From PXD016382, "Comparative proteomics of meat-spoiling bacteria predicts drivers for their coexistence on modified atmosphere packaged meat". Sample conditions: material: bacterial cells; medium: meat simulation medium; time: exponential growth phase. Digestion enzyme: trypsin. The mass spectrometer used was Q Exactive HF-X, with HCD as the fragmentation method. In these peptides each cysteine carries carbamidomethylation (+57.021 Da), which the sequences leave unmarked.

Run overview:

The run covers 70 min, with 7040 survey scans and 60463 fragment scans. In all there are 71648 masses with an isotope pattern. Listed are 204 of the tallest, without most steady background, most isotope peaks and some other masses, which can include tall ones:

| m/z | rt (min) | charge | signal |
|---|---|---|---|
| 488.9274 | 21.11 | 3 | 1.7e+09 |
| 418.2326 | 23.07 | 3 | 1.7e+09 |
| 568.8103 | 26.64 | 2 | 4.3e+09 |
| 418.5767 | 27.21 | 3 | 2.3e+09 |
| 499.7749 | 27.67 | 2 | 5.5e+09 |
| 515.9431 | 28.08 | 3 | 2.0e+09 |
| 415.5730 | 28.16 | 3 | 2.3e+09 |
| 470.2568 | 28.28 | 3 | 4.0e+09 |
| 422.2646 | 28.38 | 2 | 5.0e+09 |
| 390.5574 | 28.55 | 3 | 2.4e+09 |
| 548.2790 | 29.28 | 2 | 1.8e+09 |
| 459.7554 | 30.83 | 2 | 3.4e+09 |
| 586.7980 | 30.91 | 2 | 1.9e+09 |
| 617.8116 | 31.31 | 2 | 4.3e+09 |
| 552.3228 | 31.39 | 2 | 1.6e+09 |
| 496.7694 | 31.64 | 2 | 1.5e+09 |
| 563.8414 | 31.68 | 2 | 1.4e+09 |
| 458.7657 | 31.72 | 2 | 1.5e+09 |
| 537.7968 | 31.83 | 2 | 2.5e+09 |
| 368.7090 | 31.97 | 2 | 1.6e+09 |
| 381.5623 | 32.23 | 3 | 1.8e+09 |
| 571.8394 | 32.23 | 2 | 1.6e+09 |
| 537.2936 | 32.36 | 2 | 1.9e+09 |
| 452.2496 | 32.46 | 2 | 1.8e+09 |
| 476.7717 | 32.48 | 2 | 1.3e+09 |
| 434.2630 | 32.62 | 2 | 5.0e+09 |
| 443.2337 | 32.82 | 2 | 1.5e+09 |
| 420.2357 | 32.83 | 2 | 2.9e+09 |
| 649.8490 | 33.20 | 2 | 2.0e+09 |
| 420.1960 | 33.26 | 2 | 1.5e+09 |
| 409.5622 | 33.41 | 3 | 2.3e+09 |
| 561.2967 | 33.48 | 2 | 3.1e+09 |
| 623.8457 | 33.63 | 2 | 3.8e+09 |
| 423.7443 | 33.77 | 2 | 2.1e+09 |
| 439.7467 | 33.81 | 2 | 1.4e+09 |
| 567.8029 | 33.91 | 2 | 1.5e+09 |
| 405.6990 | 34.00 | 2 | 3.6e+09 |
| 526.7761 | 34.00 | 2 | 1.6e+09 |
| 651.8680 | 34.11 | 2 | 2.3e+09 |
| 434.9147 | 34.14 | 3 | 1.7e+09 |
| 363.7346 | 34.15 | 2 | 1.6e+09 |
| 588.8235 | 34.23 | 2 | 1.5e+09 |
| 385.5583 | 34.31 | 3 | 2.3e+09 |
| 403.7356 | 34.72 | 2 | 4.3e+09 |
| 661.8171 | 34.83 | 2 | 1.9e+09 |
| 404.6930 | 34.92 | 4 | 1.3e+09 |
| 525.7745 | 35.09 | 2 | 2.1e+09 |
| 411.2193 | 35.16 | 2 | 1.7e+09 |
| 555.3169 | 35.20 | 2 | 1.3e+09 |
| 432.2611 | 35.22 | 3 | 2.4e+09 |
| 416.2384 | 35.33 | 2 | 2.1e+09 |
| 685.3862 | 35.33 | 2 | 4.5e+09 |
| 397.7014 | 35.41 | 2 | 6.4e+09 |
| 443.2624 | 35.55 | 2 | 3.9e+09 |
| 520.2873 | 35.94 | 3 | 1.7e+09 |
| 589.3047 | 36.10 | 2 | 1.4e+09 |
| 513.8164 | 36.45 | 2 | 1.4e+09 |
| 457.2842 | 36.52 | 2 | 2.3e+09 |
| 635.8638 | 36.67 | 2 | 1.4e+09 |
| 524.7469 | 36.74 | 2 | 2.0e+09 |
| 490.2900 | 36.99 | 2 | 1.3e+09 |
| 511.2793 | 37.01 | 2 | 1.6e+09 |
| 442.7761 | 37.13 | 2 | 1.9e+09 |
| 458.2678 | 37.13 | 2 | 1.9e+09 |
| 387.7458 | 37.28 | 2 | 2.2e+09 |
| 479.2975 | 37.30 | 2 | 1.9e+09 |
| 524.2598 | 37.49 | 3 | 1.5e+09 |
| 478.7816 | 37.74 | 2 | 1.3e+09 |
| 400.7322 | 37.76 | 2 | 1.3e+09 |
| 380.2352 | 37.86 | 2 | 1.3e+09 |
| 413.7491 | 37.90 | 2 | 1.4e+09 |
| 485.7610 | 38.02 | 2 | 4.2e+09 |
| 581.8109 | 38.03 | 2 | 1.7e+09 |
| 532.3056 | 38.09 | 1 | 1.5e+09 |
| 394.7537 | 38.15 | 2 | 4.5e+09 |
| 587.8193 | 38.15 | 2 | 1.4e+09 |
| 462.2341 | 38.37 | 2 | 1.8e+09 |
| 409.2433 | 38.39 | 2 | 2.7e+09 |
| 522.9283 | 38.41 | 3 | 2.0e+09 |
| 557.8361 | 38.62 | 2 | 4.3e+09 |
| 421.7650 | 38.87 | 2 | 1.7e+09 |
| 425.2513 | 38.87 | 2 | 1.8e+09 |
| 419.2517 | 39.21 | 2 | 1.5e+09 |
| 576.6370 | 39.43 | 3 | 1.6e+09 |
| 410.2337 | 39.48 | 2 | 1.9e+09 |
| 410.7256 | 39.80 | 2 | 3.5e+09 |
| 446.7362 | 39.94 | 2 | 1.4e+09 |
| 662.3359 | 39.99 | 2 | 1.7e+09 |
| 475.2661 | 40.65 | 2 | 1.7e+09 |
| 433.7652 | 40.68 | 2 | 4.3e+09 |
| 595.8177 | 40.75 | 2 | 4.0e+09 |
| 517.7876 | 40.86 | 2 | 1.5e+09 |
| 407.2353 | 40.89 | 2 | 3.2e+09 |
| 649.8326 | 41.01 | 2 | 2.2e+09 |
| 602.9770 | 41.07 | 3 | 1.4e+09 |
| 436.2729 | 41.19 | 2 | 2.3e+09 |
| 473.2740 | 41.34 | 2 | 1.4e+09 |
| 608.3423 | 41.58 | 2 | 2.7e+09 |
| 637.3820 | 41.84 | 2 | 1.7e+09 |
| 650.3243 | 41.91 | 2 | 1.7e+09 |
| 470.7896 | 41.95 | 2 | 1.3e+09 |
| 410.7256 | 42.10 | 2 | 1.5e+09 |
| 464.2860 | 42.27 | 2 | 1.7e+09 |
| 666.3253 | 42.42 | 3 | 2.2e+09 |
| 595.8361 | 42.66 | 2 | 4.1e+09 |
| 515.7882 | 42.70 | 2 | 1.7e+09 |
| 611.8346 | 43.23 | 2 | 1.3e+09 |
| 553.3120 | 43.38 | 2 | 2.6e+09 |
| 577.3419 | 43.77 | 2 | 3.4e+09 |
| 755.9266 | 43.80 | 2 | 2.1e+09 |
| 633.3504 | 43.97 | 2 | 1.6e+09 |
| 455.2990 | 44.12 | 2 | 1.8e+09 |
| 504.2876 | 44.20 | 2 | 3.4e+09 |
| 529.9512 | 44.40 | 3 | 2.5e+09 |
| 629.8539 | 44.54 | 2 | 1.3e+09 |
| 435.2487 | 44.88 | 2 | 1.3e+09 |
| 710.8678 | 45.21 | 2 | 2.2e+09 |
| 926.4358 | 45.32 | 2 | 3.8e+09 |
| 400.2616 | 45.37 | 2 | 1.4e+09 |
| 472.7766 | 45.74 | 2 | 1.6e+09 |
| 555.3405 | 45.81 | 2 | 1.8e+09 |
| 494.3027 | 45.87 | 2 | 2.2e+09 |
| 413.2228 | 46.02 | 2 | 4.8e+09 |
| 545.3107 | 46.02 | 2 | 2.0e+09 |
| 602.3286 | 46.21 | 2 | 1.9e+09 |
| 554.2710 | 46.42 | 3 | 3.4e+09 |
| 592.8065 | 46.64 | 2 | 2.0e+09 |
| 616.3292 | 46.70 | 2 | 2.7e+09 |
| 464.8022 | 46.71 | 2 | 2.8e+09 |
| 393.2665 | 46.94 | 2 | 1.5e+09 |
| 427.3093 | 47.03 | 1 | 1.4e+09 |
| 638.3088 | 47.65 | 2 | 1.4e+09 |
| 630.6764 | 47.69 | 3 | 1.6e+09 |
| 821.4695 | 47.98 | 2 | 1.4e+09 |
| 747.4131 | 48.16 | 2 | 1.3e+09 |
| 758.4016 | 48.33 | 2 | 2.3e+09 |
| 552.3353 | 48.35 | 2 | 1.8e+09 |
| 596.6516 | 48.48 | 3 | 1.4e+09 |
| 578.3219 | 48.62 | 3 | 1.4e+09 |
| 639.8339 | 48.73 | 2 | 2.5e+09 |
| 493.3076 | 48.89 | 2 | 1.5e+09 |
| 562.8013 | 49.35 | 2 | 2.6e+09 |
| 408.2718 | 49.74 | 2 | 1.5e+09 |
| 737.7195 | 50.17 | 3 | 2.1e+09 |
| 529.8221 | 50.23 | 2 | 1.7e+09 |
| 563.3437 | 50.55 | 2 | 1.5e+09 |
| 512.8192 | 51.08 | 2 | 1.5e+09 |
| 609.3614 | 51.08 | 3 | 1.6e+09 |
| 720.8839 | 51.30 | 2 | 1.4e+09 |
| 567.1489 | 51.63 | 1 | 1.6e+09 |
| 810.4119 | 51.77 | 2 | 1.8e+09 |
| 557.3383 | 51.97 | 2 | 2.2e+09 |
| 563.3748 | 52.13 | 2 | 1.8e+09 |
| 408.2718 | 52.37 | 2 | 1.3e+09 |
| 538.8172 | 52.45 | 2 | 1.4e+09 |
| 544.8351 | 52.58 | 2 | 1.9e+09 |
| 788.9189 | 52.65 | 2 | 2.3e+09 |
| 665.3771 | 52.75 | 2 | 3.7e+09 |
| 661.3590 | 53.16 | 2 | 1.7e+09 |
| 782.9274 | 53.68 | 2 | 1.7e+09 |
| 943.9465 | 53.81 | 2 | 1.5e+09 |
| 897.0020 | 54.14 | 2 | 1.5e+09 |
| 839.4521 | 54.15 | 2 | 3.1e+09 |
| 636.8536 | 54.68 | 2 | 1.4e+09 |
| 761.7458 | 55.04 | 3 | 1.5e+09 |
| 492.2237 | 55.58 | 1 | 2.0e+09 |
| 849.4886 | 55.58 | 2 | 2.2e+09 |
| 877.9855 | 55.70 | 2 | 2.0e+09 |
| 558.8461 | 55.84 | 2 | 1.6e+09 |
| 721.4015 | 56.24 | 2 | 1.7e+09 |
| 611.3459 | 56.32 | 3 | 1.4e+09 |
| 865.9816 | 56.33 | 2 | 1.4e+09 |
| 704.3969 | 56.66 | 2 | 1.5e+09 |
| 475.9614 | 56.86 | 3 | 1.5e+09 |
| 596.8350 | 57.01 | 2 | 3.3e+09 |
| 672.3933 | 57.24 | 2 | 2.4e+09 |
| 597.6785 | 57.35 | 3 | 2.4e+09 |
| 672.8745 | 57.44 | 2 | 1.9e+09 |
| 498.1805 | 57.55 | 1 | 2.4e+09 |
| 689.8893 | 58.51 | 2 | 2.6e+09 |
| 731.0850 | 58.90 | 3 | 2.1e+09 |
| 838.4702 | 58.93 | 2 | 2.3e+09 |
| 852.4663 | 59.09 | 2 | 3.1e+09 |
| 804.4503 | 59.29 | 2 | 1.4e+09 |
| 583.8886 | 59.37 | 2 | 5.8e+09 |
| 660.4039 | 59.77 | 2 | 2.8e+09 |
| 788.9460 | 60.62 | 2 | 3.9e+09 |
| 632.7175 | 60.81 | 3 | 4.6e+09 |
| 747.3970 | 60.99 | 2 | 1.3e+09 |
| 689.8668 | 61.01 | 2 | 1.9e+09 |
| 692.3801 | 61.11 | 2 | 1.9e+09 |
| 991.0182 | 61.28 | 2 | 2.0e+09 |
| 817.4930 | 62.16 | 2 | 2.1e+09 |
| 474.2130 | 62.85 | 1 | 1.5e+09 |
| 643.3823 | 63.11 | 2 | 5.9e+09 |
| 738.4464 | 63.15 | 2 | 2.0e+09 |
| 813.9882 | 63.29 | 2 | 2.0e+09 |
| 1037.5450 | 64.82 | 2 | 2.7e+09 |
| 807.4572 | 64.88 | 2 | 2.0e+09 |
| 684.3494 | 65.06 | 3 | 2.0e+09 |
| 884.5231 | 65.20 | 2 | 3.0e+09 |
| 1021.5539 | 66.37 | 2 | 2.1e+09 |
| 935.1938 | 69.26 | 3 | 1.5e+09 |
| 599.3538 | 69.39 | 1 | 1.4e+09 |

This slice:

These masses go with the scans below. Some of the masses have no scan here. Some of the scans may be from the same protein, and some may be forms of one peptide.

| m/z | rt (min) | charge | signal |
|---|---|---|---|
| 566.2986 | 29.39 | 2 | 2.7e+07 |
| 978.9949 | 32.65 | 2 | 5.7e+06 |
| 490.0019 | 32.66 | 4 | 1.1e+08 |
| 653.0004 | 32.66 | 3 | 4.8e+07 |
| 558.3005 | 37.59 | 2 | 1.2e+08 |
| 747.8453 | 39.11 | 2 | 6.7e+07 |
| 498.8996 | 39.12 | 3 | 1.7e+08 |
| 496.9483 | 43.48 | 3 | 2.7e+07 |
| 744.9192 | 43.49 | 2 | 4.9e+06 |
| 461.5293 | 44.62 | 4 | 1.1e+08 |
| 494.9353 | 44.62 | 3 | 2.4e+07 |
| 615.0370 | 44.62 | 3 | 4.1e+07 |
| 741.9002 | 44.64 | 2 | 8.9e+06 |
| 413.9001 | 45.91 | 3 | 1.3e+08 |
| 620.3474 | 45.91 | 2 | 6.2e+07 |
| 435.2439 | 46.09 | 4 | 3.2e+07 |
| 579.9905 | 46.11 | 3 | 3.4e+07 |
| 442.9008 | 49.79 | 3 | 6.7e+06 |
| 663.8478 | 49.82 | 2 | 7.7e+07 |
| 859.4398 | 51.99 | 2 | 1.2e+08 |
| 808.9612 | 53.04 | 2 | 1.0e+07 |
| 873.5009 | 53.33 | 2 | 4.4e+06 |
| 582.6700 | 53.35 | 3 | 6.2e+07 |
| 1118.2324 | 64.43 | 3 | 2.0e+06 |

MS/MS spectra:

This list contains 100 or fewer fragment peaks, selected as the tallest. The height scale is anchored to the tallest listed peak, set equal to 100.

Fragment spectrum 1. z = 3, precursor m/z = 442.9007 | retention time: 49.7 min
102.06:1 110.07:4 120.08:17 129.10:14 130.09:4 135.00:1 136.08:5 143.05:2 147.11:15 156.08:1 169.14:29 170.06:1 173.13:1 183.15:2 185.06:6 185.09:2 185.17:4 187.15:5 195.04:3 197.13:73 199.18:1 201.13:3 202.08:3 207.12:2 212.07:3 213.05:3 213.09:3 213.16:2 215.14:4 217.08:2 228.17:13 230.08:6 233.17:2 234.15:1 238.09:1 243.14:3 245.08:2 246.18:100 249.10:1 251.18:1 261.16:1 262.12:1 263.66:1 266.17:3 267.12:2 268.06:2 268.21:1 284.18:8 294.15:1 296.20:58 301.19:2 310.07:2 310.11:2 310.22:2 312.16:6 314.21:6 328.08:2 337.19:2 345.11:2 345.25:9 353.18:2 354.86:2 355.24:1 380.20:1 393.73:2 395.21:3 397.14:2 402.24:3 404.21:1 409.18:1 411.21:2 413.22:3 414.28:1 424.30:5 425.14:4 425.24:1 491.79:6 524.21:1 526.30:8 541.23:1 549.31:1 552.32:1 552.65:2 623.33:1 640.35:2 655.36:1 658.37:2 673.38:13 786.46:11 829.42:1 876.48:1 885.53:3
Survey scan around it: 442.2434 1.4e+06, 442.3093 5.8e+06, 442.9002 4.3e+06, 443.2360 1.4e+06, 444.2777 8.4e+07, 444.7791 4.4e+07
Potential peptides:
1) DNDPVLFLEHK (almost certain)
Peaks accounted for: 102.06: immonium E, 110.07: immonium H, 120.08: immonium F, 129.10: y(1)-H2O, 130.09: y(1)-NH3, 147.11: y(1), 202.08: a(2), 207.12: y(3)++, 212.07: b(2)-H2O, 213.05: b(2)-NH3, 230.08: b(2), 263.66: y(4)++, 266.17: y(2)-H2O, 284.18: y(2), 310.22: internal-PVL, 312.16: internal-DPV, 328.08: b(3)-NH3, 337.19: y(5)++, 345.11: b(3), 380.20: internal-LEH, 393.73: y(6)++, 395.21: y(3)-H2O, 413.22: y(3), 425.14: b(4)-NH3, 491.79: y(8)++, 524.21: b(5)-NH3, 526.30: y(4), 541.23: b(5), 549.31: y(9)++, 655.36: y(5)-H2O, 673.38: y(5), 786.46: y(6), 885.53: y(7)

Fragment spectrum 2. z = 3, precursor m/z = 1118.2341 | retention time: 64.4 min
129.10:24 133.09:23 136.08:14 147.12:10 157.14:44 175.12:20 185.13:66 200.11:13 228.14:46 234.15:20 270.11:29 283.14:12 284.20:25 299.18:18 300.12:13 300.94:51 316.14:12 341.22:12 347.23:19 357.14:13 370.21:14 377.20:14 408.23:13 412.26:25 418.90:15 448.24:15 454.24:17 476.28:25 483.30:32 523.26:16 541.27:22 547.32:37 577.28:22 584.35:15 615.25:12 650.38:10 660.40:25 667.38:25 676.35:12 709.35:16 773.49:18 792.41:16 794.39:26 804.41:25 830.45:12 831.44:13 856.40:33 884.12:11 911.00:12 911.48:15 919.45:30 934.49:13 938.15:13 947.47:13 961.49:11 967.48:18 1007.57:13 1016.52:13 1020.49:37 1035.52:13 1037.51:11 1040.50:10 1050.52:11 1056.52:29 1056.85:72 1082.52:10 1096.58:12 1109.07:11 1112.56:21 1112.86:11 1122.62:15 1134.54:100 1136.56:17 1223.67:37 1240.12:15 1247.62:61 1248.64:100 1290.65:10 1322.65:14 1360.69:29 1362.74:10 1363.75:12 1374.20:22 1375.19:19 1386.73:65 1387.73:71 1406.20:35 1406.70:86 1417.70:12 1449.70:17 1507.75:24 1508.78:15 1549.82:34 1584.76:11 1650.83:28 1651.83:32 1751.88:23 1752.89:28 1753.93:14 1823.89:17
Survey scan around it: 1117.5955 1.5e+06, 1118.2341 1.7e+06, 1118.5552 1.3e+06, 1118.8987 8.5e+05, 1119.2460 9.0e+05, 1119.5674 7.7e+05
Potential peptides:
1) LAGPDSPAM[+15.9949]PFASSIEKEFLINTDQVEAAMR at M+1 (almost certain)
Peaks accounted for: 157.14: a(2), 175.12: y(1), 185.13: b(2), 270.11: internal-GPD, 300.12: internal-PDS, 316.14: internal-PAM[+15.9949], 341.22: internal-LIN, 357.14: internal-GPDS, 377.20: y(3), 448.24: y(4), 454.24: b(5), 523.26: b(6)-H2O, 541.27: b(6), 577.28: y(5), 615.25: internal-PDSPAM[+15.9949], 676.35: y(6), 709.35: b(8), 804.41: y(7), 856.40: b(9), 919.45: y(8), 947.47: y(16)++, 1020.49: y(9), 1037.51: y(28)+++, 1056.52: y(29)+++, 1082.52: y(19)-NH3++, 1134.54: y(10), 1240.12: y(22)-NH3++, 1247.62: y(11), 1248.64: y(22)++, 1360.69: y(12), 1374.20: y(25)-CH4SO++, 1406.20: y(25)++, 1406.70: y(25)++ iso1, 1449.70: y(26)++, 1507.75: y(13)

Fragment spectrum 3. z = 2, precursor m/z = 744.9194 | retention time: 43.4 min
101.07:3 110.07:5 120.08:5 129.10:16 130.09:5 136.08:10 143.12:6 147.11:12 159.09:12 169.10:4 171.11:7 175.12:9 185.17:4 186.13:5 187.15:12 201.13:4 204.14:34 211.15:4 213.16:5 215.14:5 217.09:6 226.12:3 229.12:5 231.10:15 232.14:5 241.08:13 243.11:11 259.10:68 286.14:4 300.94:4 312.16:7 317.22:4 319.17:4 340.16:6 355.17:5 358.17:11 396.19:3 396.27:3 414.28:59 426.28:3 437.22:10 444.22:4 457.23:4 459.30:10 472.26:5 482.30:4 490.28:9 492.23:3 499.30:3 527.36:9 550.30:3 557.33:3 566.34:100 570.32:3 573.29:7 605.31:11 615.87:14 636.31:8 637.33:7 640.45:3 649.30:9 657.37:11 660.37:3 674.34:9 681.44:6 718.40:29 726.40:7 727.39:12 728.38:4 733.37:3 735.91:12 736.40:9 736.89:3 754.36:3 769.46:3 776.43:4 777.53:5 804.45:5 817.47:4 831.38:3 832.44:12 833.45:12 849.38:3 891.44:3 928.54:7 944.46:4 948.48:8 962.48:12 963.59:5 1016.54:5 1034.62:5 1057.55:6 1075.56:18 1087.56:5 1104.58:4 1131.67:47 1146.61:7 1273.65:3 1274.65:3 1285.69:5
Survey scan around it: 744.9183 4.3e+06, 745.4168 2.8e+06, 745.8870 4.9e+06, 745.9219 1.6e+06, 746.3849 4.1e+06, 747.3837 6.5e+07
Potential peptides:
1) EEVPAGEHIIPIGK (almost certain)
Peaks accounted for: 110.07: immonium H, 129.10: y(1)-H2O, 130.09: y(1)-NH3, 147.11: y(1), 169.10: internal-PA, 186.13: y(2)-H2O, 201.13: internal-EV-CO, 204.14: y(2), 211.15: internal-IP, 226.12: internal-PAG, 229.12: internal-EV, 231.10: a(2), 241.08: b(2)-H2O, 259.10: b(2), 317.22: y(3), 340.16: b(3)-H2O, 355.17: internal-PAGE, 358.17: b(3), 396.27: y(4)-H2O, 414.28: y(4), 437.22: internal-GEHI, 482.30: y(9)++, 492.23: internal-PAGEH, 527.36: y(5), 557.33: y(11)-H2O++, 566.34: y(11)++, 605.31: internal-PAGEHI, 615.87: y(12)++, 640.45: y(6), 735.91: precursor-H2O++, 736.40: precursor-NH3++, 831.38: b(8)-H2O, 849.38: b(8), 944.46: b(9)-H2O, 962.48: b(9), 1034.62: y(10), 1057.55: b(10)-H2O, 1075.56: b(10), 1131.67: y(11), 1285.69: b(12)
Probable co-eluting peptide: VADTGVDPTELM[+15.9949]VK/2 at m/z 745.88, with 171.11: b(2), 286.14: b(3), 444.22: b(5), 833.45: y(7), 948.48: y(8), 1104.58: y(10)

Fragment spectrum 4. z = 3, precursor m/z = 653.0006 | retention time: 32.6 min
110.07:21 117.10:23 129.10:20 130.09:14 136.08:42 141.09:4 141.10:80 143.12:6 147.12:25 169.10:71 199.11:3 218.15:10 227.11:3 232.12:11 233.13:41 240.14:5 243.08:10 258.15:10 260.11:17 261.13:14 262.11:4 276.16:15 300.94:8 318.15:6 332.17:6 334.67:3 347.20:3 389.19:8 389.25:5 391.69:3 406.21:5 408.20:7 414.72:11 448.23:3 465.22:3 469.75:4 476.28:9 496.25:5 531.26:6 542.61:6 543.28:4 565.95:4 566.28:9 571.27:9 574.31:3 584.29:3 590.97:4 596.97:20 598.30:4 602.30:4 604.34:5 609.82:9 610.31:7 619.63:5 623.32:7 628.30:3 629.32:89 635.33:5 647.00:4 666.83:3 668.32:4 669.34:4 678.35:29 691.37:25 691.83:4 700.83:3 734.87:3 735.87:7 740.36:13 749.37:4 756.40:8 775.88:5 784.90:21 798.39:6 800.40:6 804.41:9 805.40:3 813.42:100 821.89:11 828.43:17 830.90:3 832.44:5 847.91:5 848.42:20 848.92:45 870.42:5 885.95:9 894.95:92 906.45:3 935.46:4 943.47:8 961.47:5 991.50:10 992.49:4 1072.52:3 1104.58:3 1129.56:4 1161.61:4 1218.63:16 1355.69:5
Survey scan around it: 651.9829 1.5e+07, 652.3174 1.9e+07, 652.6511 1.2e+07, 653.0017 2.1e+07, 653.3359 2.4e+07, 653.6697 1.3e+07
Potential peptides:
1) APYGGGVHGGLYHSQSIEK (almost certain)
Peaks accounted for: 110.07: immonium H, 129.10: y(1)-H2O, 130.09: y(1)-NH3, 136.08: immonium Y, 141.10: a(2), 147.12: y(1), 169.10: b(2), 258.15: y(2)-H2O, 276.16: y(2), 318.15: internal-PYG, 332.17: b(3), 389.19: b(4), 389.25: y(3), 414.72: y(7)++, 476.28: y(4), 496.25: y(8)++, 531.26: internal-PYGGGV, 542.61: y(16)+++, 574.31: a(7), 584.29: b(7)-H2O, 596.97: y(17)+++, 602.30: b(7), 604.34: y(5), 609.82: y(11)++, 629.32: y(18)+++, 647.00: precursor-H2O+++, 668.32: b(14)-H2O++, 669.34: y(12)-H2O++, 678.35: y(12)++, 691.37: y(6), 756.40: y(14)++, 775.88: b(16)-H2O++, 784.90: y(15)++, 804.41: y(16)-H2O++, 813.42: y(16)++, 828.43: y(7), 894.95: y(17)++, 943.47: y(18)++, 991.50: y(8), 1104.58: y(9), 1129.56: b(12), 1161.61: y(10), 1218.63: y(11), 1355.69: y(12)

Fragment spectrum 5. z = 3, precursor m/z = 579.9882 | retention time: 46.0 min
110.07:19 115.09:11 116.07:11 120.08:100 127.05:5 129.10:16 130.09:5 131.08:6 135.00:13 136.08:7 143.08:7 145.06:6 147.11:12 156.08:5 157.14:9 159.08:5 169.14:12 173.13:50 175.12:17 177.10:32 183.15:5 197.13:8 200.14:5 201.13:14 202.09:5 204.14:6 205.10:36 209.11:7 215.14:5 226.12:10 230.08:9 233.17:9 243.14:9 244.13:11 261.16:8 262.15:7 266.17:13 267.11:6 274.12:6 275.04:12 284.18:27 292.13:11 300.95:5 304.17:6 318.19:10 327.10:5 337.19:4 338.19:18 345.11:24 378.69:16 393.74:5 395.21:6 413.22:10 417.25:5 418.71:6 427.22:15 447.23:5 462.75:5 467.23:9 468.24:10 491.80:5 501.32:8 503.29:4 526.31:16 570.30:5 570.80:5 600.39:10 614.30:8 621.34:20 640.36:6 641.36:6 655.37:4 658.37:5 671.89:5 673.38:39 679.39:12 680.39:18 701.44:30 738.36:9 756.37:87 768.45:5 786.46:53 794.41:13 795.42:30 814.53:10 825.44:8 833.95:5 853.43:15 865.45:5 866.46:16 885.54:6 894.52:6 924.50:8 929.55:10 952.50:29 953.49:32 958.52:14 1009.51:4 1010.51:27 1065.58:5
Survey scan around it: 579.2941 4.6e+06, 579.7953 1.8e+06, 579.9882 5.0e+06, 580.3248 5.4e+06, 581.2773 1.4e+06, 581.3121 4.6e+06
Compared with scan 1, the neutral mass is about 411.26 Da heavier. Shared peaks include scan 1's y(3), y(4), y(5), y(5)++, y(6), y(6)++, y(7) and y(8)++. Moved by the same mass: that scan's b(3) to 756.37 (b(7) here), b(5) to 952.50 (b(9) here).
Potential peptides:
1) AAIRDNDPVLFLEHK (almost certain)
Peaks accounted for: 110.07: immonium H, 115.09: a(2), 120.08: immonium F, 129.10: y(1)-H2O, 130.09: y(1)-NH3, 143.08: b(2), 147.11: y(1), 266.17: y(2)-H2O, 284.18: y(2), 337.19: y(5)++, 345.11: internal-DND, 378.69: b(7)++, 393.74: y(6)++, 395.21: y(3)-H2O, 413.22: y(3), 418.71: b(8)-NH3++, 427.22: b(8)++, 468.24: b(9)-NH3++, 491.80: y(8)++, 526.31: y(4), 655.37: y(5)-H2O, 673.38: y(5), 738.36: b(7)-H2O, 756.37: b(7), 768.45: y(6)-H2O, 786.46: y(6), 825.44: a(8), 833.95: y(14)++, 853.43: b(8), 885.54: y(7), 924.50: a(9), 952.50: b(9), 1065.58: b(10)
Probable co-eluting peptide: FGSADVLEYR/2 at m/z 578.79, with 175.12: y(1), 205.10: b(2), 292.13: b(3), 338.19: y(2), 467.23: y(3), 679.39: y(5), 794.41: y(6), 865.45: y(7), 1009.51: y(9)

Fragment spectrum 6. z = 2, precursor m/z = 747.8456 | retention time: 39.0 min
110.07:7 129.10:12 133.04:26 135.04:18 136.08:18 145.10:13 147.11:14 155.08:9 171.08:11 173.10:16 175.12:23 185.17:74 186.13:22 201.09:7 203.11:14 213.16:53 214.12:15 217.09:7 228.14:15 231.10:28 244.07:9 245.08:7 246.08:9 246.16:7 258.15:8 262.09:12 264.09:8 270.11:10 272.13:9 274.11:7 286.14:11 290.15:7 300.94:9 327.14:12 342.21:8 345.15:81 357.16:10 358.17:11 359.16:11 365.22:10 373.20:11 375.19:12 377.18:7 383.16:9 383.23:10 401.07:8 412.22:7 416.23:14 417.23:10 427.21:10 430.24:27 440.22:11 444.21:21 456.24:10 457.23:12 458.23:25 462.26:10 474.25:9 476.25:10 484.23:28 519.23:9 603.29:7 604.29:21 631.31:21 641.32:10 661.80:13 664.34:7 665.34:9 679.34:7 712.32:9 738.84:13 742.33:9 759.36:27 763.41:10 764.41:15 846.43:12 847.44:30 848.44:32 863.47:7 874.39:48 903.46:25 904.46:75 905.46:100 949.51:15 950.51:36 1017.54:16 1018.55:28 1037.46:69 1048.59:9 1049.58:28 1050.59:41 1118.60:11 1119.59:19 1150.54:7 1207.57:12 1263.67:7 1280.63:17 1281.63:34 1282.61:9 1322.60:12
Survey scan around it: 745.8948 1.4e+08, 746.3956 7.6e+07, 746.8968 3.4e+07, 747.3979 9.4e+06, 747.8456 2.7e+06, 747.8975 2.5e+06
Potential peptides:
1) ATDGLYDQFGHDR (almost certain)
Peaks accounted for: 110.07: immonium H, 136.08: immonium Y, 145.10: a(2), 155.08: b(2)-H2O, 173.10: b(2), 175.12: y(1), 270.11: b(3)-H2O, 274.11: internal-TDG, 286.14: internal-DGL, 290.15: y(2), 327.14: b(4)-H2O, 345.15: b(4), 427.21: y(3), 430.24: a(5), 440.22: b(5)-H2O, 458.23: b(5), 484.23: y(4), 519.23: y(8)++, 603.29: b(6)-H2O, 604.29: y(10)++, 631.31: y(5), 661.80: y(11)++, 712.32: y(12)++, 738.84: precursor-H2O++, 742.33: y(6)-NH3, 759.36: y(6), 874.39: y(7), 1037.46: y(8), 1150.54: y(9), 1207.57: y(10), 1322.60: y(11)

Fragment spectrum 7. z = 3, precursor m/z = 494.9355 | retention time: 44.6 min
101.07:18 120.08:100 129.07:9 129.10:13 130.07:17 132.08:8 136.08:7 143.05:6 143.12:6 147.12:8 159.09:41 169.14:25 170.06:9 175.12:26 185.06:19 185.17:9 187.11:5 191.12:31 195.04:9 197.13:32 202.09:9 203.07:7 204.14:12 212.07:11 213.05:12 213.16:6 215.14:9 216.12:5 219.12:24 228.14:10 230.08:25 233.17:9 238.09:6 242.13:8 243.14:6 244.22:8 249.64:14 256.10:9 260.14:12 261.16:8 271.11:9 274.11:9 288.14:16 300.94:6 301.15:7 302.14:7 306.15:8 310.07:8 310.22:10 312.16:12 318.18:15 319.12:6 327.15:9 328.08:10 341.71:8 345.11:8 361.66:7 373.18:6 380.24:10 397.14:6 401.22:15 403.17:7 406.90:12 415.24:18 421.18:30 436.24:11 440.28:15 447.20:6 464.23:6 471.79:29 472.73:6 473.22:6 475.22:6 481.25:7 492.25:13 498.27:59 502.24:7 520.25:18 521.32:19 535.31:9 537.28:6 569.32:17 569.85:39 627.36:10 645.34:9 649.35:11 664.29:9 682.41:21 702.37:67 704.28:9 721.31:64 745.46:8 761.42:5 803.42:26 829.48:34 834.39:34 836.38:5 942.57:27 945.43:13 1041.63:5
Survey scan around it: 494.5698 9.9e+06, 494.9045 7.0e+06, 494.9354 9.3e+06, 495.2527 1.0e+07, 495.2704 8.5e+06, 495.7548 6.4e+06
Relative to scan 1, this peptide measures about 156.10 Da heavier. Shared peaks include scan 1's b(2) and b(3). Moved by the same mass, divided by the ion's charge: scan 1's y(2) to 440.28 (y(3) here), y(3) to 569.32 (y(4) here), y(4) to 682.41 (y(5) here), y(4)++ to 341.71 (y(5)++ here), y(5) to 829.48 (y(6) here).
Potential peptides:
1) DNDPVLFLEHKR (almost certain)
Peaks accounted for: 120.08: immonium F, 175.12: y(1), 202.09: a(2), 212.07: b(2)-H2O, 213.05: b(2)-NH3, 230.08: b(2), 310.22: internal-PVL, 312.16: internal-DPV, 328.08: b(3)-NH3, 341.71: y(5)++, 345.11: b(3), 380.24: y(9)+++, 415.24: y(6)++, 440.28: y(3), 471.79: y(7)++, 521.32: y(8)++, 569.32: y(4), 569.85: y(9)++, 627.36: y(10)++, 682.41: y(5), 829.48: y(6), 942.57: y(7), 1041.63: y(8)
Probable co-eluting peptide: WTGFPPER/2 at m/z 495.25, with 288.14: b(2), 401.22: y(3), 498.27: y(4), 645.34: y(5), 702.37: y(6), 803.42: y(7)

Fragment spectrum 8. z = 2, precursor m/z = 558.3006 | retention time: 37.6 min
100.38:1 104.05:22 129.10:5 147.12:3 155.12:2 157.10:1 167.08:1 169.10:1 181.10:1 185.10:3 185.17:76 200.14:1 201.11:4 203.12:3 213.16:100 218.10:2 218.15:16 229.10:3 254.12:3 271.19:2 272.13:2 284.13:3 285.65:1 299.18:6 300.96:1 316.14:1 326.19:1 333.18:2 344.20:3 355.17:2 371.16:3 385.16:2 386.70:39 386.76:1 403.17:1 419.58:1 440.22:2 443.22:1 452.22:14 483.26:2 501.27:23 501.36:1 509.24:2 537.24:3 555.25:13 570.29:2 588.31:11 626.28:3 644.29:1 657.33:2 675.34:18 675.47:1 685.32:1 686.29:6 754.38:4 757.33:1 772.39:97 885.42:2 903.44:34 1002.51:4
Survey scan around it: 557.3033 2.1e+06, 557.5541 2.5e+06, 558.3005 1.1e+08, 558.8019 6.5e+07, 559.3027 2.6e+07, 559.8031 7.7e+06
Potential peptides:
1) IVMPSSPADAK (almost certain)
Peaks accounted for: 104.05: immonium M, 129.10: y(1)-H2O, 147.12: y(1), 157.10: internal-PS-CO, 167.08: internal-PS-H2O, 169.10: internal-PA, 185.10: internal-PS, 185.17: a(2), 200.14: y(2)-H2O, 201.11: internal-MP-CO, 213.16: b(2), 218.15: y(2), 229.10: internal-MP, 254.12: internal-PSS-H2O, 272.13: internal-PSS, 284.13: internal-PAD, 285.65: y(6)-H2O++, 316.14: internal-MPS, 326.19: b(3)-H2O, 333.18: y(3), 344.20: b(3), 355.17: internal-PADA, 371.16: internal-SPAD, 386.70: y(8)++, 403.17: internal-MPSS, 440.22: internal-PSSPA, 443.22: y(9)-H2O++, 452.22: y(9)++, 483.26: y(5)-H2O, 501.27: y(5), 555.25: internal-PSSPAD, 570.29: y(6)-H2O, 588.31: y(6), 657.33: y(7)-H2O, 675.34: y(7), 754.38: y(8)-H2O, 772.39: y(8), 885.42: y(9)-H2O, 903.44: y(9), 1002.51: y(10)

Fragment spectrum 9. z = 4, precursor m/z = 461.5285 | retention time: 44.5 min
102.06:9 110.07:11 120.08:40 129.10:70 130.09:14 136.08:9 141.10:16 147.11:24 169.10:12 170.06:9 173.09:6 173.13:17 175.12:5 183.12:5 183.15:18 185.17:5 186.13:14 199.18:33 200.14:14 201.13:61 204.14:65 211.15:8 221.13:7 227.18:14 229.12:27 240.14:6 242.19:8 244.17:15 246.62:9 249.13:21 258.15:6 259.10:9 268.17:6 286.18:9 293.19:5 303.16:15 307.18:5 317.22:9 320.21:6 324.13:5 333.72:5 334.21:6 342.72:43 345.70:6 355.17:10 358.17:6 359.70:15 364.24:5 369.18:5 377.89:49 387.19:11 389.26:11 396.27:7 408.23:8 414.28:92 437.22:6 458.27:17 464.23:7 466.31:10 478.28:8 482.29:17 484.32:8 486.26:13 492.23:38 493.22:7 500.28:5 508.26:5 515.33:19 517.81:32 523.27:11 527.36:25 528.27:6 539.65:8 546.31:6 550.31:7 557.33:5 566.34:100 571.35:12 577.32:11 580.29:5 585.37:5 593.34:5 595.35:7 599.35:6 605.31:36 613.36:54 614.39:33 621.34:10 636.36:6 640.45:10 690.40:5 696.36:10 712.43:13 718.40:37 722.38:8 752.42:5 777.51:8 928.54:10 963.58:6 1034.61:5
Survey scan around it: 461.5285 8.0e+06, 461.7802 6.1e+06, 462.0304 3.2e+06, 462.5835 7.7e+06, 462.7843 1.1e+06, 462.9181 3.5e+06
Compared with scan 3, the neutral mass is about 354.26 Da heavier. The peaks in common include that scan's y(2), y(3), y(4), y(5), y(6), y(9)++, y(10) and y(11)++. Moved by the same mass: that scan's b(2) to 613.36 (b(5) here), b(3) to 712.43 (b(6) here).
Potential peptides:
1) LLKEEVPAGEHIIPIGK (almost certain)
Peaks accounted for: 102.06: immonium E, 110.07: immonium H, 129.10: y(1)-H2O, 130.09: y(1)-NH3, 141.10: internal-PA-CO, 147.11: y(1), 169.10: internal-PA, 183.15: internal-IP-CO, 186.13: y(2)-H2O, 199.18: a(2), 201.13: internal-EV-CO, 204.14: y(2), 211.15: internal-IP, 227.18: b(2), 229.12: internal-EV, 240.14: internal-KE-H2O, 242.19: internal-LK, 258.15: internal-KE, 259.10: internal-EE, 268.17: internal-VPA, 307.18: b(5)++, 317.22: y(3), 324.13: internal-GEH, 355.17: internal-PAGE, 358.17: internal-EEV, 364.24: internal-HII, 369.18: internal-KEE-H2O, 377.89: y(11)+++, 387.19: internal-KEE, 389.26: y(7)++, 396.27: y(4)-H2O, 414.28: y(4), 437.22: internal-GEHI, 466.31: b(4)-H2O, 482.29: y(9)++, 484.32: b(4), 486.26: internal-KEEV, 492.23: internal-PAGEH, 500.28: internal-LKEE, 517.81: y(10)++, 527.36: y(5), 539.65: y(15)+++, 557.33: y(11)-H2O++, 566.34: y(11)++, 585.37: a(5), 595.35: b(5)-H2O, 605.31: internal-PAGEHI, 613.36: b(5), 640.45: y(6), 712.43: b(6), 777.51: y(7), 963.58: y(9), 1034.61: y(10)

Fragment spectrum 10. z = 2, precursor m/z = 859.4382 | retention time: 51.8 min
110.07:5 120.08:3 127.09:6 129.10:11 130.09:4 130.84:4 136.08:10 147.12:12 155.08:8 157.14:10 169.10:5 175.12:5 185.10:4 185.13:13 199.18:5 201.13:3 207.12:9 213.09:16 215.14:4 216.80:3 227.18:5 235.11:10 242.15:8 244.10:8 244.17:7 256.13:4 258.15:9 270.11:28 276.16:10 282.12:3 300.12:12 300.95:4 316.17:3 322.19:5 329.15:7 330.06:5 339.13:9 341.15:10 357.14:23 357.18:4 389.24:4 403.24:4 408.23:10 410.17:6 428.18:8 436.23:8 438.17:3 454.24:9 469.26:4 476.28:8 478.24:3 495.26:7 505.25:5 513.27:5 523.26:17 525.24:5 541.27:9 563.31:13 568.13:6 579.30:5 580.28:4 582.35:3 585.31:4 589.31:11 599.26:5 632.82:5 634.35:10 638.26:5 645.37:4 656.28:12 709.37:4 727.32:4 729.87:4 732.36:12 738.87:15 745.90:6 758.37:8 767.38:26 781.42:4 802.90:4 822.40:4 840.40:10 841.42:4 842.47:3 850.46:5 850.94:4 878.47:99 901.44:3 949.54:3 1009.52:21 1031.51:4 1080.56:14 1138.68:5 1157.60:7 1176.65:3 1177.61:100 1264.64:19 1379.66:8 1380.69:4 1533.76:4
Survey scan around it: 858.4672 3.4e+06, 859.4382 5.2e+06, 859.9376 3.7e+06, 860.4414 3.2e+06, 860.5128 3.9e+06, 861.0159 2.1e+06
Potential peptides:
1) LAGPDSPAMPFASSIEK (almost certain)
Peaks accounted for: 120.08: immonium F, 127.09: internal-GP-CO, 129.10: y(1)-H2O, 130.09: y(1)-NH3, 147.12: y(1), 155.08: internal-GP, 157.14: a(2), 169.10: internal-PA, 185.10: internal-SP, 185.13: b(2), 201.13: internal-SI, 213.09: internal-PD, 242.15: b(3), 256.13: internal-SPA, 258.15: y(2)-H2O, 270.11: internal-GPD, 276.16: y(2), 316.17: internal-PFA, 341.15: internal-AGPD, 357.14: internal-GPDS, 389.24: y(3), 454.24: b(5), 476.28: y(4), 513.27: a(6), 523.26: b(6)-H2O, 541.27: b(6), 563.31: y(5), 589.31: y(11)++, 599.26: internal-PDSPAM, 632.82: y(12)++, 634.35: y(6), 709.37: b(8), 729.87: y(14)-H2O++, 738.87: y(14)++, 758.37: y(15)-H2O++, 767.38: y(15)++, 781.42: y(7), 802.90: y(16)++, 840.40: b(9), 878.47: y(8), 1009.52: y(9), 1080.56: y(10), 1177.61: y(11), 1264.64: y(12), 1379.66: y(13), 1533.76: y(15)

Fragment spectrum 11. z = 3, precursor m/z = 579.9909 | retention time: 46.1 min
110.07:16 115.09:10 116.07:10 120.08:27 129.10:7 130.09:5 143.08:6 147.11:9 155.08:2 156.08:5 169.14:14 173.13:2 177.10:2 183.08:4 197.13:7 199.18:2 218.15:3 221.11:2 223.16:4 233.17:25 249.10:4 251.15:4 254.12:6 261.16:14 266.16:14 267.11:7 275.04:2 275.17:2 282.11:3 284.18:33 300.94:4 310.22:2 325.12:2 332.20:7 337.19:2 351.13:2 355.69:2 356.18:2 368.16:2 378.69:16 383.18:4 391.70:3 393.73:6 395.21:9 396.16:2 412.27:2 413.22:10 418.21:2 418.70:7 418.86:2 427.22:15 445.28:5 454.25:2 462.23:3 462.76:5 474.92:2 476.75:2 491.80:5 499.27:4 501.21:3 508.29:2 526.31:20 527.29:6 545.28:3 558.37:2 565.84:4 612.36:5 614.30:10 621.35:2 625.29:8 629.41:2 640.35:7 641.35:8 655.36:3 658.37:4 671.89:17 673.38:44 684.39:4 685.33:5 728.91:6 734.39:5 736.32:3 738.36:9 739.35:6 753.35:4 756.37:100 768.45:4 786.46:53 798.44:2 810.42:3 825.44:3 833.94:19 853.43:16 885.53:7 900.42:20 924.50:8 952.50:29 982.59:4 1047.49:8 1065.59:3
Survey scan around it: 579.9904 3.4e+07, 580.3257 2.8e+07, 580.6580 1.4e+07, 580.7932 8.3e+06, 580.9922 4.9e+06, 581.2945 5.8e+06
Same precursor as scan 5 and at about the same time. Recurring here: scan 5's y(3), y(4), y(5), y(5)++, y(6), y(6)++, y(7) and y(8)++.
Potential peptides:
1) AAIRDNDPVLFLEHK (almost certain)
Peaks accounted for: 110.07: immonium H, 115.09: a(2), 120.08: immonium F, 129.10: y(1)-H2O, 130.09: y(1)-NH3, 143.08: b(2), 147.11: y(1), 169.14: internal-PV-CO, 197.13: internal-PV, 249.10: internal-EH-H2O, 266.16: y(2)-H2O, 267.11: internal-EH, 284.18: y(2), 310.22: internal-PVL, 337.19: y(5)++, 378.69: b(7)++, 393.73: y(6)++, 395.21: y(3)-H2O, 412.27: b(4), 413.22: y(3), 418.21: b(8)-H2O++, 418.70: b(8)-NH3++, 427.22: b(8)++, 476.75: b(9)++, 491.80: y(8)++, 499.27: internal-IRDN, 501.21: internal-RDND, 508.29: y(4)-H2O, 526.31: y(4), 641.35: b(6), 655.36: y(5)-H2O, 673.38: y(5), 738.36: b(7)-H2O, 739.35: b(7)-NH3, 756.37: b(7), 768.45: y(6)-H2O, 786.46: y(6), 798.44: y(13)++, 825.44: a(8), 853.43: b(8), 885.53: y(7), 924.50: a(9), 952.50: b(9), 982.59: y(8), 1065.59: b(10)
Probable co-eluting peptide: IFFQYGEEK/2 at m/z 580.79, with 261.16: b(2), 462.23: y(4), 625.29: y(5), 753.35: y(6), 900.42: y(7), 1047.49: y(8)

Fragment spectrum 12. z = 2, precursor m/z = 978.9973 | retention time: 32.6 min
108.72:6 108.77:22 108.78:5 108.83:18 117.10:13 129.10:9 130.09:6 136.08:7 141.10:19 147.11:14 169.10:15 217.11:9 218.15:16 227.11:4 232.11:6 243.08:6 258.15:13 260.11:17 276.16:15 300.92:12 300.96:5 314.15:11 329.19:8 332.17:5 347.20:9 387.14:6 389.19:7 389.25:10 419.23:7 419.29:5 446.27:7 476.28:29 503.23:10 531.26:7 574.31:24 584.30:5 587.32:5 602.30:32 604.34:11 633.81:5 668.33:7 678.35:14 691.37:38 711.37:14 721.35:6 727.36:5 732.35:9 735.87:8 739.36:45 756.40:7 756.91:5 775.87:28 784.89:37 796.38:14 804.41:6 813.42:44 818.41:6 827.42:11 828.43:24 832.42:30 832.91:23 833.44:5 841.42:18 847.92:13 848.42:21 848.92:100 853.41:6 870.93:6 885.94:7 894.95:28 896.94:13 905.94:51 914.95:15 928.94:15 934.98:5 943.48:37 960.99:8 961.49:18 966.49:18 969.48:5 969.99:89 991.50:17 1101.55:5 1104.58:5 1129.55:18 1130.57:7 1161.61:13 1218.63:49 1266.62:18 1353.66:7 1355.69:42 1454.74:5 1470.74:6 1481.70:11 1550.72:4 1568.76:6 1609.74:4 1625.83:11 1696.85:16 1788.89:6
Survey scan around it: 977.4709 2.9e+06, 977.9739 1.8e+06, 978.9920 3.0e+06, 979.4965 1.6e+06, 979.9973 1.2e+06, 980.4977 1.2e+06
Same neutral mass as scan 4, at another charge and at about the same time. Shared peaks include scan 4's y(10), y(11), y(12), y(12)++, y(14)++, y(16)++, y(17)++ and y(18)++.
Potential peptides:
1) APYGGGVHGGLYHSQSIEK (almost certain)
Peaks accounted for: 129.10: y(1)-H2O, 130.09: y(1)-NH3, 136.08: immonium Y, 141.10: a(2), 147.11: y(1), 169.10: b(2), 258.15: y(2)-H2O, 276.16: y(2), 314.15: b(3)-H2O, 329.19: internal-QSI, 332.17: b(3), 389.25: y(3), 476.28: y(4), 503.23: b(6), 531.26: internal-PYGGGV, 574.31: a(7), 587.32: y(5)-NH3, 602.30: b(7), 604.34: y(5), 633.81: b(13)++, 668.33: b(14)-H2O++, 678.35: y(12)++, 691.37: y(6), 711.37: a(8), 721.35: b(8)-H2O, 732.35: b(15)-H2O++, 739.36: b(8), 756.40: y(14)++, 775.87: b(16)-H2O++, 796.38: b(9), 804.41: y(16)-H2O++, 813.42: y(16)++, 828.43: y(7), 832.42: b(17)-H2O++, 832.91: b(17)-NH3++, 841.42: b(17)++, 853.41: b(10), 885.94: y(17)-H2O++, 894.95: y(17)++, 896.94: b(18)-H2O++, 905.94: b(18)++, 943.48: y(18)++, 966.49: b(11), 969.99: precursor-H2O++, 991.50: y(8), 1104.58: y(9), 1129.55: b(12), 1161.61: y(10), 1218.63: y(11), 1266.62: b(13), 1353.66: b(14), 1355.69: y(12), 1481.70: b(15), 1568.76: b(16), 1625.83: y(16), 1788.89: y(17)

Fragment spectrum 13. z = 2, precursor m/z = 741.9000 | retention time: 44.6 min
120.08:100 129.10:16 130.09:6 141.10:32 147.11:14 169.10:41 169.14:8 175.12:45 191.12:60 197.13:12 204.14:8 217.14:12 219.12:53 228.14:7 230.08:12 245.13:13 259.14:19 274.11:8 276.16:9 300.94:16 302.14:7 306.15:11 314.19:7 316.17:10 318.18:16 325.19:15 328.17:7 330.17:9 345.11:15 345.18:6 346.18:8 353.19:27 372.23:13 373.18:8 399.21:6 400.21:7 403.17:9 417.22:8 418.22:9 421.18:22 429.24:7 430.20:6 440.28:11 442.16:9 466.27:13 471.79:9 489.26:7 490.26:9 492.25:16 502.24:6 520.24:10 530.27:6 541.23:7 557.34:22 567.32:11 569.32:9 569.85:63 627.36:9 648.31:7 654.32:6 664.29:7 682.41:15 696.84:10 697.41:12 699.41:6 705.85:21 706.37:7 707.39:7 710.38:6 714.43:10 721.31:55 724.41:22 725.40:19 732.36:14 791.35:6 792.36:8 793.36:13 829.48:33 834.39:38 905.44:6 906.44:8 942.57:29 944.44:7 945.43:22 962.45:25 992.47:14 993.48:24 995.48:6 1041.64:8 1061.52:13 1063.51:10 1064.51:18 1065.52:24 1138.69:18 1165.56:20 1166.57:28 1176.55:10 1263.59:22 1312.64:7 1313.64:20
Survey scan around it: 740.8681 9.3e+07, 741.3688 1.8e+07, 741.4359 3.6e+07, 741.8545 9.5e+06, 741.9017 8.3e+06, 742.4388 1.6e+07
The same neutral mass as scan 7, in a different charge state and at about the same time. Shared peaks include that scan's y(4), y(5), y(6), y(7), y(7)++, y(8), y(9)++ and y(10)++.
Potential peptides:
1) DNDPVLFLEHKR (almost certain)
Peaks accounted for: 120.08: immonium F, 175.12: y(1), 230.08: b(2), 345.11: b(3), 440.28: y(3), 442.16: b(4), 471.79: y(7)++, 541.23: b(5), 569.32: y(4), 569.85: y(9)++, 627.36: y(10)++, 654.32: b(6), 682.41: y(5), 829.48: y(6), 942.57: y(7), 1041.64: y(8), 1138.69: y(9)

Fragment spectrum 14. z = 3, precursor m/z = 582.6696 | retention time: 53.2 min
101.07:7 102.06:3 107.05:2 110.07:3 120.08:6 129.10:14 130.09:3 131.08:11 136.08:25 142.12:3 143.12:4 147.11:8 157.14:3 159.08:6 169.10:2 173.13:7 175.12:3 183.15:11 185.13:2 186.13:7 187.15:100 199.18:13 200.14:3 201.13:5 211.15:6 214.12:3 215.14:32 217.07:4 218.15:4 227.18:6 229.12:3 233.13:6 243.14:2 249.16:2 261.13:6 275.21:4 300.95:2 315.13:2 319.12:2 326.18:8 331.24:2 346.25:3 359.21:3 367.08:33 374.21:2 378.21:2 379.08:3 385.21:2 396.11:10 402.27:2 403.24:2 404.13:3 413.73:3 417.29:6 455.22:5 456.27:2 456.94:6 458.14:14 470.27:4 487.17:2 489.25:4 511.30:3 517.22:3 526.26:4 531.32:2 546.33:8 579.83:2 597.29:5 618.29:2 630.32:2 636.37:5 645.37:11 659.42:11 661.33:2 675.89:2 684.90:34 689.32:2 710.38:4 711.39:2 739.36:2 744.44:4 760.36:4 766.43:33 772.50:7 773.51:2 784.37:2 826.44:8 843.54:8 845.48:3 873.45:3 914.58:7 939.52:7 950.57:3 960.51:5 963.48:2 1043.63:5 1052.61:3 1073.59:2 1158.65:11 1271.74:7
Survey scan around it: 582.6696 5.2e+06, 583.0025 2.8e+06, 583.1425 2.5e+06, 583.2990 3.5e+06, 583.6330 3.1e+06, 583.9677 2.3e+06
Potential peptides:
1) TIYPLDEAAIIEAAKK (almost certain)
Peaks accounted for: 102.06: immonium E, 129.10: y(1)-H2O, 130.09: y(1)-NH3, 136.08: immonium Y, 147.11: y(1), 157.14: internal-AI-CO, 183.15: internal-PL-CO, 185.13: internal-AI, 187.15: a(2), 199.18: internal-II-CO, 200.14: internal-AK, 201.13: internal-LD-CO, 211.15: internal-PL, 215.14: b(2), 227.18: internal-II, 229.12: internal-LD, 233.13: internal-YP-CO, 243.14: internal-IE, 261.13: internal-YP, 275.21: y(2), 326.18: internal-PLD, 346.25: y(3), 374.21: internal-IYP, 378.21: b(3), 385.21: internal-EAAI, 417.29: y(4), 455.22: internal-PLDE, 456.94: y(13)+++, 526.26: internal-PLDEA, 546.33: y(5), 579.83: y(11)++, 597.29: internal-PLDEAA, 636.37: y(12)++, 659.42: y(6), 675.89: y(13)-H2O++, 684.90: y(13)++, 766.43: y(14)++, 772.50: y(7), 843.54: y(8), 914.58: y(9), 1043.63: y(10), 1158.65: y(11), 1271.74: y(12)

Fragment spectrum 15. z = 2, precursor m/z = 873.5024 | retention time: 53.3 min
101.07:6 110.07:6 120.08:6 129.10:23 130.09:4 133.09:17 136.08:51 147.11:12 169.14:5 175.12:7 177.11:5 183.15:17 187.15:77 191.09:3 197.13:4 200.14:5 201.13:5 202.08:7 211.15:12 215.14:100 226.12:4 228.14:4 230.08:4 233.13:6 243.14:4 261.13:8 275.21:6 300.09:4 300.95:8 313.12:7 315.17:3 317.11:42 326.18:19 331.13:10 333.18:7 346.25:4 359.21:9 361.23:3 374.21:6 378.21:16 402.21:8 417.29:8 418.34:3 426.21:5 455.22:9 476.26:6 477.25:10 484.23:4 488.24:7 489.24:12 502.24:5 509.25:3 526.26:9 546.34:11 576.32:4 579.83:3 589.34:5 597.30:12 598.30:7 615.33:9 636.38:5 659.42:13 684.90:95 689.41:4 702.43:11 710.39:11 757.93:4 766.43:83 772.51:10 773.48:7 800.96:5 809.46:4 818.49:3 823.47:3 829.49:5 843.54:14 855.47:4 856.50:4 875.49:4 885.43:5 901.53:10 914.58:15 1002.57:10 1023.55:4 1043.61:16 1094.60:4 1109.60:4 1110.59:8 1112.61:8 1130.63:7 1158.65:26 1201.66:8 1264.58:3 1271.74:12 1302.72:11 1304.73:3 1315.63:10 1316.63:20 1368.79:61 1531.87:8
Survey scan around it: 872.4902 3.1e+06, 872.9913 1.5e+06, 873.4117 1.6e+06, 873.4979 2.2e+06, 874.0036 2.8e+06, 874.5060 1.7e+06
The same neutral mass as scan 14, at another charge and at about the same time. The peaks in common include that scan's y(8), y(9), y(11), y(11)++, y(12), y(12)++, y(13)++ and y(14)++.
Potential peptides:
1) TIYPLDEAAIIEAAKK (almost certain)
Peaks accounted for: 129.10: y(1)-H2O, 130.09: y(1)-NH3, 136.08: immonium Y, 147.11: y(1), 183.15: internal-PL-CO, 187.15: a(2), 197.13: b(2)-H2O, 200.14: internal-AK, 211.15: internal-PL, 215.14: b(2), 233.13: internal-YP-CO, 243.14: internal-IE, 261.13: internal-YP, 275.21: y(2), 326.18: internal-PLD, 346.25: y(3), 374.21: internal-IYP, 378.21: b(3), 417.29: y(4), 455.22: internal-PLDE, 489.24: internal-YPLD, 526.26: internal-PLDEA, 546.34: y(5), 579.83: y(11)++, 597.30: internal-PLDEAA, 636.38: y(12)++, 659.42: y(6), 684.90: y(13)++, 766.43: y(14)++, 772.51: y(7), 843.54: y(8), 914.58: y(9), 1158.65: y(11), 1271.74: y(12), 1368.79: y(13), 1531.87: y(14)

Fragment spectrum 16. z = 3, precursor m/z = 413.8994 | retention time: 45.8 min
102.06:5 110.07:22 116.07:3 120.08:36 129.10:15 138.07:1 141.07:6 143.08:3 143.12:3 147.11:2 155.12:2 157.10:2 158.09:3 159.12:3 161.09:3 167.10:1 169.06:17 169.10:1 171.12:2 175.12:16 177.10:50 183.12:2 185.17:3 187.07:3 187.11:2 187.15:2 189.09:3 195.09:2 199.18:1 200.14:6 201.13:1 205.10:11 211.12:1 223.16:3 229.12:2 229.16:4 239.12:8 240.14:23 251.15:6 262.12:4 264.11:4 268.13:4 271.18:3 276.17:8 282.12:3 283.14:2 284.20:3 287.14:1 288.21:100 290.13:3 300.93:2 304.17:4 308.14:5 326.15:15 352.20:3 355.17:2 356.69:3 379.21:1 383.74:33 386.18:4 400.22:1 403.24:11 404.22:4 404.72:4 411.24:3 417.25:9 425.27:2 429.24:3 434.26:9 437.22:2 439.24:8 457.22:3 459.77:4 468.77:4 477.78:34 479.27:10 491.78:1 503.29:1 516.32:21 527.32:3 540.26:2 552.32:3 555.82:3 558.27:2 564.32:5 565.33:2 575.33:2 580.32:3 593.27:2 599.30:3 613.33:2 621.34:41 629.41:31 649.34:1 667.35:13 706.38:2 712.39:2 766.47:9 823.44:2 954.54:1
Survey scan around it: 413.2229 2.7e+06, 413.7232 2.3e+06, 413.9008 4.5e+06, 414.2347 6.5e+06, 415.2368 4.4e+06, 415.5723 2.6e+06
Potential peptides:
1) EGVSTHLLDLR (almost certain)
Peaks accounted for: 102.06: a(1), 110.07: immonium H, 129.10: internal-GV-CO, 157.10: internal-GV, 158.09: y(1)-NH3, 159.12: internal-VS-CO, 161.09: internal-ST-CO, 169.06: b(2)-H2O, 169.10: internal-VS-H2O, 175.12: y(1), 187.07: b(2), 187.11: internal-VS, 189.09: internal-ST, 201.13: internal-LD-CO, 211.12: internal-TH-CO, 223.16: internal-HL-CO, 229.12: internal-LD, 239.12: internal-TH, 251.15: internal-HL, 268.13: b(3)-H2O, 271.18: y(2)-NH3, 288.21: y(2), 308.14: internal-STH-H2O, 326.15: internal-STH, 352.20: internal-THL, 355.17: b(4)-H2O, 383.74: y(6)++, 403.24: y(3), 434.26: y(7)++, 439.24: internal-STHL, 468.77: y(8)-H2O++, 477.78: y(8)++, 479.27: internal-HLLD, 516.32: y(4), 527.32: y(9)++, 555.82: y(10)++, 629.41: y(5), 766.47: y(6), 954.54: y(8)

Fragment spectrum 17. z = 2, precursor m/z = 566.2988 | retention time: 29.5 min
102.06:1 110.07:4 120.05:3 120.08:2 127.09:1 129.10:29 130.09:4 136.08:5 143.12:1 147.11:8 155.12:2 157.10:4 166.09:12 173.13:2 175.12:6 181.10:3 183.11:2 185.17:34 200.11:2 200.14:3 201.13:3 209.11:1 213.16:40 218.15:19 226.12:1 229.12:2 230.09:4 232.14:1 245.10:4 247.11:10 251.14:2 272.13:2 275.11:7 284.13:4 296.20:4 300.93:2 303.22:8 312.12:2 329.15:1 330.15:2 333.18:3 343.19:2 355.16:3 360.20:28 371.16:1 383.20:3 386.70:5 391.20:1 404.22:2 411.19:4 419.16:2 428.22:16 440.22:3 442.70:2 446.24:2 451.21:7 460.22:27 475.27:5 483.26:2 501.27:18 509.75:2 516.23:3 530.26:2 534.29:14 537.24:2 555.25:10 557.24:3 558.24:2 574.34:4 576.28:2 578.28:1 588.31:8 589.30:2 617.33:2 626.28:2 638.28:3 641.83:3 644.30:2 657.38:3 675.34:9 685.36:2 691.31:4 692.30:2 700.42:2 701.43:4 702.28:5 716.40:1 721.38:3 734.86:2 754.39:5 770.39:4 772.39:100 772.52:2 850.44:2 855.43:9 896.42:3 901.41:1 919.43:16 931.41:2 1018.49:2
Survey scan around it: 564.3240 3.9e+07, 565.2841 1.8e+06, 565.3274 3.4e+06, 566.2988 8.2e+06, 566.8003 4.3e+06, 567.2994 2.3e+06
Against scan 8, this peptide measures about 16.00 Da heavier. Shared peaks include scan 8's y(1), y(2), y(3), y(5), y(6), y(7), y(8) and y(8)++. Shifted by that mass, divided by the ion's charge: that scan's b(3) to 360.20, y(9) to 919.43, y(9)++ to 460.22, y(10) to 1018.49.
Potential peptides:
1) IVM[+15.9949]PSSPADAK (almost certain)
Peaks accounted for: 129.10: y(1)-H2O, 130.09: y(1)-NH3, 147.11: y(1), 185.17: a(2), 200.14: y(2)-H2O, 201.13: y(2)-NH3, 213.16: b(2), 218.15: y(2), 245.10: internal-M[+15.9949]P, 247.11: internal-VM[+15.9949], 251.14: y(5)++, 272.13: internal-PSS, 284.13: internal-PAD, 296.20: b(3)-CH4SO, 333.18: y(3), 355.16: internal-PADA, 360.20: b(3), 371.16: internal-SPAD, 386.70: y(8)++, 404.22: y(4), 419.16: internal-M[+15.9949]PSS, 428.22: y(9)-CH4SO++, 440.22: internal-PSSPA, 451.21: y(9)-H2O++, 460.22: y(9)++, 483.26: y(5)-H2O, 501.27: y(5), 509.75: y(10)++, 555.25: internal-PSSPAD, 588.31: y(6), 675.34: y(7), 754.39: y(8)-H2O, 772.39: y(8), 855.43: y(9)-CH4SO, 896.42: b(9)-H2O, 919.43: y(9), 1018.49: y(10)

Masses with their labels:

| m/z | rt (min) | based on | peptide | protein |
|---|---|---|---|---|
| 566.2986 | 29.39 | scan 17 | IVM[+15.9949]PSSPADAK | Alpha-ketoacid dehydrogenase subunit beta (A0A1D2K762) |
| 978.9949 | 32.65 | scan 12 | APYGGGVHGGLYHSQSIEK | Alpha-ketoacid dehydrogenase subunit beta (A0A1D2K762) |
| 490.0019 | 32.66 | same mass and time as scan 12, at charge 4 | APYGGGVHGGLYHSQSIEK | Alpha-ketoacid dehydrogenase subunit beta (A0A1D2K762) |
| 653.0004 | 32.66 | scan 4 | APYGGGVHGGLYHSQSIEK | Alpha-ketoacid dehydrogenase subunit beta (A0A1D2K762) |
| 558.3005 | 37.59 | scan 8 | IVMPSSPADAK | Alpha-ketoacid dehydrogenase subunit beta (A0A1D2K762) |
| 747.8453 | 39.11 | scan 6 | ATDGLYDQFGHDR | Alpha-ketoacid dehydrogenase subunit beta (A0A1D2K762) |
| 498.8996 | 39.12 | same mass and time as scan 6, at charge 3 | ATDGLYDQFGHDR | Alpha-ketoacid dehydrogenase subunit beta (A0A1D2K762) |
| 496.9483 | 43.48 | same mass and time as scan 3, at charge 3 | EEVPAGEHIIPIGK | Alpha-ketoacid dehydrogenase subunit beta (A0A1D2K762) |
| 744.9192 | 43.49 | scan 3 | EEVPAGEHIIPIGK | Alpha-ketoacid dehydrogenase subunit beta (A0A1D2K762) |
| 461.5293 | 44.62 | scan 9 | LLKEEVPAGEHIIPIGK | Alpha-ketoacid dehydrogenase subunit beta (A0A1D2K762) |
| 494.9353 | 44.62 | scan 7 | DNDPVLFLEHKR | Alpha-ketoacid dehydrogenase subunit beta (A0A1D2K762) |
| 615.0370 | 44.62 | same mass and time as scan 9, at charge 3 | LLKEEVPAGEHIIPIGK | Alpha-ketoacid dehydrogenase subunit beta (A0A1D2K762) |
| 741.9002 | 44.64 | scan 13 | DNDPVLFLEHKR | Alpha-ketoacid dehydrogenase subunit beta (A0A1D2K762) |
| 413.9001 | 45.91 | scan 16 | EGVSTHLLDLR | Alpha-ketoacid dehydrogenase subunit beta (A0A1D2K762) |
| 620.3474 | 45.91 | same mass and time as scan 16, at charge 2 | EGVSTHLLDLR | Alpha-ketoacid dehydrogenase subunit beta (A0A1D2K762) |
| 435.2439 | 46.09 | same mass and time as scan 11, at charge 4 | AAIRDNDPVLFLEHK | Alpha-ketoacid dehydrogenase subunit beta (A0A1D2K762) |
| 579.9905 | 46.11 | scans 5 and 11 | AAIRDNDPVLFLEHK | Alpha-ketoacid dehydrogenase subunit beta (A0A1D2K762) |
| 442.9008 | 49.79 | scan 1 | DNDPVLFLEHK | Alpha-ketoacid dehydrogenase subunit beta (A0A1D2K762) |
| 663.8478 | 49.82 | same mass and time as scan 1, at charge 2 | DNDPVLFLEHK | Alpha-ketoacid dehydrogenase subunit beta (A0A1D2K762) |
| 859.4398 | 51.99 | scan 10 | LAGPDSPAMPFASSIEK | Alpha-ketoacid dehydrogenase subunit beta (A0A1D2K762) |
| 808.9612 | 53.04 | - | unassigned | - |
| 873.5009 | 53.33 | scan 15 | TIYPLDEAAIIEAAKK | Alpha-ketoacid dehydrogenase subunit beta (A0A1D2K762) |
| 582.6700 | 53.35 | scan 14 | TIYPLDEAAIIEAAKK | Alpha-ketoacid dehydrogenase subunit beta (A0A1D2K762) |
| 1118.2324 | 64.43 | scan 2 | LAGPDSPAM[+15.9949]PFASSIEKEFLINTDQVEAAMR at M+1 | Alpha-ketoacid dehydrogenase subunit beta (A0A1D2K762) |

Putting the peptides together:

- Scans 1, 2, 3, 4, 5, 6, 7, 8, 9, 10, 11, 12, 13, 14, 15, 16 and 17: 12 peptides of Alpha-ketoacid dehydrogenase subunit beta (CNY62_01965, A0A1D2K762). These scans cover residues 40-52, 117-135, 145-155, 160-175, 179-195, 227-253 and 292-322 of its 327 residues.